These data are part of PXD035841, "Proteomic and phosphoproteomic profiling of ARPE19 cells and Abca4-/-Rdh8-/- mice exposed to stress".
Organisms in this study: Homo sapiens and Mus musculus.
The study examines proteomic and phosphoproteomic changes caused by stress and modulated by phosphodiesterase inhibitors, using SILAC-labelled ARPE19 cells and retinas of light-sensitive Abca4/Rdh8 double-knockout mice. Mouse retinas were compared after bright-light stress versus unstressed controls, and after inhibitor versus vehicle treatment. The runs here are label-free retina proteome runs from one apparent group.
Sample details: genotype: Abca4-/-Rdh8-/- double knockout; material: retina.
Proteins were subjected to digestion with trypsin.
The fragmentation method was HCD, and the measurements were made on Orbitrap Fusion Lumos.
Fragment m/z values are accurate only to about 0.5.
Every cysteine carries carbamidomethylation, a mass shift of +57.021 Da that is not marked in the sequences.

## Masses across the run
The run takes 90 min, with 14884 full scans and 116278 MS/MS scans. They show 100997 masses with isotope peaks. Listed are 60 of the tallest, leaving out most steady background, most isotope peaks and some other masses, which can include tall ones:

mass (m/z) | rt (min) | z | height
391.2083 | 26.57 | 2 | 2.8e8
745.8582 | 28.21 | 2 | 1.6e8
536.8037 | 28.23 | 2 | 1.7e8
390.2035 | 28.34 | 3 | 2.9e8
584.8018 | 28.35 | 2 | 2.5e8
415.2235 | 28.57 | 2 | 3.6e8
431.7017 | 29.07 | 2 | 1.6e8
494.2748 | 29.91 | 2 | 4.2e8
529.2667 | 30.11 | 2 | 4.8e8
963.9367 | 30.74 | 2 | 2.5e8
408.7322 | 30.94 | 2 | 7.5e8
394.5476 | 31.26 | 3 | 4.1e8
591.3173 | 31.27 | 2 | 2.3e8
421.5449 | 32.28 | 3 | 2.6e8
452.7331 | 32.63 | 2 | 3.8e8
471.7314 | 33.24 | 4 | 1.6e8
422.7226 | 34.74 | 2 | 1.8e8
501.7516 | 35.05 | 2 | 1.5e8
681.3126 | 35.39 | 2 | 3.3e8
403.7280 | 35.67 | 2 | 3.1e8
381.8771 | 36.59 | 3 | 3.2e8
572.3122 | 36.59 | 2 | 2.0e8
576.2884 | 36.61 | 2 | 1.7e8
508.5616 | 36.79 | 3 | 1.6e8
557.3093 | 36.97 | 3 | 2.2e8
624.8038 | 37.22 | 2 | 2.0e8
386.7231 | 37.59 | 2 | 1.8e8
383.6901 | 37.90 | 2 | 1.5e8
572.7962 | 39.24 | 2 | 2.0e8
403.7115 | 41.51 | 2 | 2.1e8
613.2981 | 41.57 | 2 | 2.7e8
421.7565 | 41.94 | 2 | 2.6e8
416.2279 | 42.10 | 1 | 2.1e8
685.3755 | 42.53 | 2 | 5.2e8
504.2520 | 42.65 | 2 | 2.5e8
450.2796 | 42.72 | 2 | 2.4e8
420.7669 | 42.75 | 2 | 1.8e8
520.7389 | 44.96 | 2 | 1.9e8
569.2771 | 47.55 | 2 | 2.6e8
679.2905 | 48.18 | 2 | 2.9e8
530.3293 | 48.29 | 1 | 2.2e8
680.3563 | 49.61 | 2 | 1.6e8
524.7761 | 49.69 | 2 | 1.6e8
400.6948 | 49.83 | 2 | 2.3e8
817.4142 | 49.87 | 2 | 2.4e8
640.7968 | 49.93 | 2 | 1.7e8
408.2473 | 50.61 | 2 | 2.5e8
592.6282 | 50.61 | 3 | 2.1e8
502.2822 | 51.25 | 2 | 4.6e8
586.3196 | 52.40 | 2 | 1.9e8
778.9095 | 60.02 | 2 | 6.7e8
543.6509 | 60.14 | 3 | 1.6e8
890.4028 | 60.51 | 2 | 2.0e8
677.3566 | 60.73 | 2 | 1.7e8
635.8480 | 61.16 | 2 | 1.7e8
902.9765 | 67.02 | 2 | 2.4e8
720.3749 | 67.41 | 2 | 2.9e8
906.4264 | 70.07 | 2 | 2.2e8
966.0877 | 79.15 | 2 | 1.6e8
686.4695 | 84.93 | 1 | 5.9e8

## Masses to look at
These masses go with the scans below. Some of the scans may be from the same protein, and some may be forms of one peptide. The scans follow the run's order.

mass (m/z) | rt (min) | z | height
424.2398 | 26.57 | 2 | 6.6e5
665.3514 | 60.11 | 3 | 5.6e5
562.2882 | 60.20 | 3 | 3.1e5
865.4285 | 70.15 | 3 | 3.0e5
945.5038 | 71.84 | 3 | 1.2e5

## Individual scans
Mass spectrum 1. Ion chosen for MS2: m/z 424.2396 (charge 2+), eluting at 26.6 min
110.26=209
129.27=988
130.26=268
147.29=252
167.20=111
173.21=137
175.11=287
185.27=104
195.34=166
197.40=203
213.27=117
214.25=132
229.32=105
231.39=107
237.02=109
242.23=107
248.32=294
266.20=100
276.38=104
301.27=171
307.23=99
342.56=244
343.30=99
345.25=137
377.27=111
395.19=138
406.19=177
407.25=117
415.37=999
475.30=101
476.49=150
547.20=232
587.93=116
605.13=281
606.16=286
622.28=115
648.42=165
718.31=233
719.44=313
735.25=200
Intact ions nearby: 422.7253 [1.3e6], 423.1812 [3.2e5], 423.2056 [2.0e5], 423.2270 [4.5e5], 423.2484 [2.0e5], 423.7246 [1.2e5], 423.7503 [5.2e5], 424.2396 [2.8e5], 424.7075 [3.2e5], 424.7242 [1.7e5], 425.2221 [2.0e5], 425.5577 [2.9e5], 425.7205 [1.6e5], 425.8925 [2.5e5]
Peaks accounted for:
mz,ion
147.29,y1
307.23,y2
606.16,y5
719.44,y6
242.23,b2
129.27,y1-H2O
214.25,a2
415.37,prec-H2O^2
Peptide call: KIVEACK (low); alternatively KIMAQEK (very low)

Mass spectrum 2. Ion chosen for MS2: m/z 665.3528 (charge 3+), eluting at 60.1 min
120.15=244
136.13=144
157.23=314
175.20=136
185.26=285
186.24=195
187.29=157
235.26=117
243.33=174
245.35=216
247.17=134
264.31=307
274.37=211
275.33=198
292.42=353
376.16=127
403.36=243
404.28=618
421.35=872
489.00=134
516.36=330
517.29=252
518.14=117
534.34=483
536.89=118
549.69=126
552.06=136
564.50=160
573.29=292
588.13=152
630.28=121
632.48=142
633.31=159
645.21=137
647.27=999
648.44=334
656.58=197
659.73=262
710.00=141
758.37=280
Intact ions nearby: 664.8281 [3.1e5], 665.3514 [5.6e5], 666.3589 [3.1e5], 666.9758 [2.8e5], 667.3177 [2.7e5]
Peaks accounted for:
mz,ion
175.20,y1
274.37,y2
403.36,y3
516.36,y4
573.29,y5
645.21,y11^2
758.37,y13^2
647.27,b11^2
157.23,y1-H2O
659.73,prec-H2O^3
Peptide call: NVEHIIDSLRDEGIEVR (low)

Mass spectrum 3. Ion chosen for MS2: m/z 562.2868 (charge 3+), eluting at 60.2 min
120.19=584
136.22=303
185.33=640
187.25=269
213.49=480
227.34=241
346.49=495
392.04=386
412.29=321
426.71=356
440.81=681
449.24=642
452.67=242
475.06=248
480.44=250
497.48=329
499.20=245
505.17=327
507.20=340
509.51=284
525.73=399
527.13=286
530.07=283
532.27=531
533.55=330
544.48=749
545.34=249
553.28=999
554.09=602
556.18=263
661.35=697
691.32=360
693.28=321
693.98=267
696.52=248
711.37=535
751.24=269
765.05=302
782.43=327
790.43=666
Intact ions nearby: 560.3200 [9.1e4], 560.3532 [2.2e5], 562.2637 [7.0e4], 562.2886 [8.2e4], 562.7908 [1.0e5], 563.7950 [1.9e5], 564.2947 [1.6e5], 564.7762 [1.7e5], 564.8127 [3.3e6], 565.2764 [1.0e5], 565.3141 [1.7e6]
Peaks accounted for:
mz,ion
532.27,y4
661.35,y5
790.43,y6
452.67,y7^2
412.29,b4
711.37,b7
782.43,b8
392.04,b8^2
Peptide call: QVIALADAIEENQDR (very high)
Source protein: Protein PTHB1 (Bbs9, Q811G0)

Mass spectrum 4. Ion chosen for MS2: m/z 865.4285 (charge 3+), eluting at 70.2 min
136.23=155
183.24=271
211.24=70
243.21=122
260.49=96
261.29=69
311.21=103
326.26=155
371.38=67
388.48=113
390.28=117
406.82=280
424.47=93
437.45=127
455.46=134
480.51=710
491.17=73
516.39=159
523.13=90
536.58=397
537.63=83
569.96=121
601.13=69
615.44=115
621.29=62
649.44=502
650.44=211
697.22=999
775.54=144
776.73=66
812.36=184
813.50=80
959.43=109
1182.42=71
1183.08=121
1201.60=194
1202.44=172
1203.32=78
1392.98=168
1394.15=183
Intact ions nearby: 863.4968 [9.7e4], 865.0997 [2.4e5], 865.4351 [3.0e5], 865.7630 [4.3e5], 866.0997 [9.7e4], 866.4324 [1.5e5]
Peaks accounted for:
mz,ion
260.49,y2
516.39,y4
615.44,y5
775.54,y6
1182.42,y9
1392.98,y11
697.22,y11^2
437.45,b4
649.44,b6
812.36,b7
406.82,b7^2
959.43,b8
480.51,b8^2
1201.60,b10
601.13,b10^2
243.21,y2-NH3
371.38,y3-NH3
388.48,y3 or y6^2
536.58,b5 or b9^2
136.23,imm(Y)
650.44,b6 isotope
776.73,y6 isotope
813.50,b7 isotope
1202.44,b10 isotope
1394.15,y11 isotope
Peptide call: HGLEVIYM[Oxidation]IEPIDEYCVQQLK as its M+1 isotope (high)
Source protein: Heat shock protein HSP 90-alpha (Hsp90aa1, P07901)

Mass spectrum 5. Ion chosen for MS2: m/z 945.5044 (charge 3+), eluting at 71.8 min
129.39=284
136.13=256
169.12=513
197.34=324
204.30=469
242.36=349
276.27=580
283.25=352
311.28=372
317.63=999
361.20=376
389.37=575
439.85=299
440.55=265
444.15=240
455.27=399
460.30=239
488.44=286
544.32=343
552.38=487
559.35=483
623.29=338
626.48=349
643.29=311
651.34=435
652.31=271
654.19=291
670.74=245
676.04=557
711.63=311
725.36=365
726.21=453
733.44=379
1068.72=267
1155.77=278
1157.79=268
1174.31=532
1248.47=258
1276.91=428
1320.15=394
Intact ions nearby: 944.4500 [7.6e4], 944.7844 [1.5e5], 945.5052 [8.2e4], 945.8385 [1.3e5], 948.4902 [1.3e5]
Peaks accounted for:
mz,ion
204.30,y2
317.63,y3
1068.72,y10
1155.77,y11
197.34,b2
488.44,b5
651.34,b6
676.04,b13^2
725.36,b14^2
129.39,y1-H2O
670.74,y19-H2O^3
169.12,a2
460.30,a5
136.13,imm(Y)
Peptide call: VPSGFYVGSYVHGVTQSPSLQNLVLGK as its M+1 isotope (moderate)
Source protein: Elongation factor Ts, mitochondrial (Tsfm, Q9CZR8), if the peptide is right

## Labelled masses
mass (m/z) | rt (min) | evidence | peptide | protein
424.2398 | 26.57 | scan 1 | KIVEACK (only a guess) | -
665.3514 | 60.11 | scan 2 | NVEHIIDSLRDEGIEVR (uncertain) | -
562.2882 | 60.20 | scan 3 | QVIALADAIEENQDR | Bbs9
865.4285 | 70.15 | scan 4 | HGLEVIYM[Oxidation]IEPIDEYCVQQLK as its M+1 isotope | Hsp90aa1
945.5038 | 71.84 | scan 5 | VPSGFYVGSYVHGVTQSPSLQNLVLGK as its M+1 isotope (uncertain) | Tsfm, if the peptide is right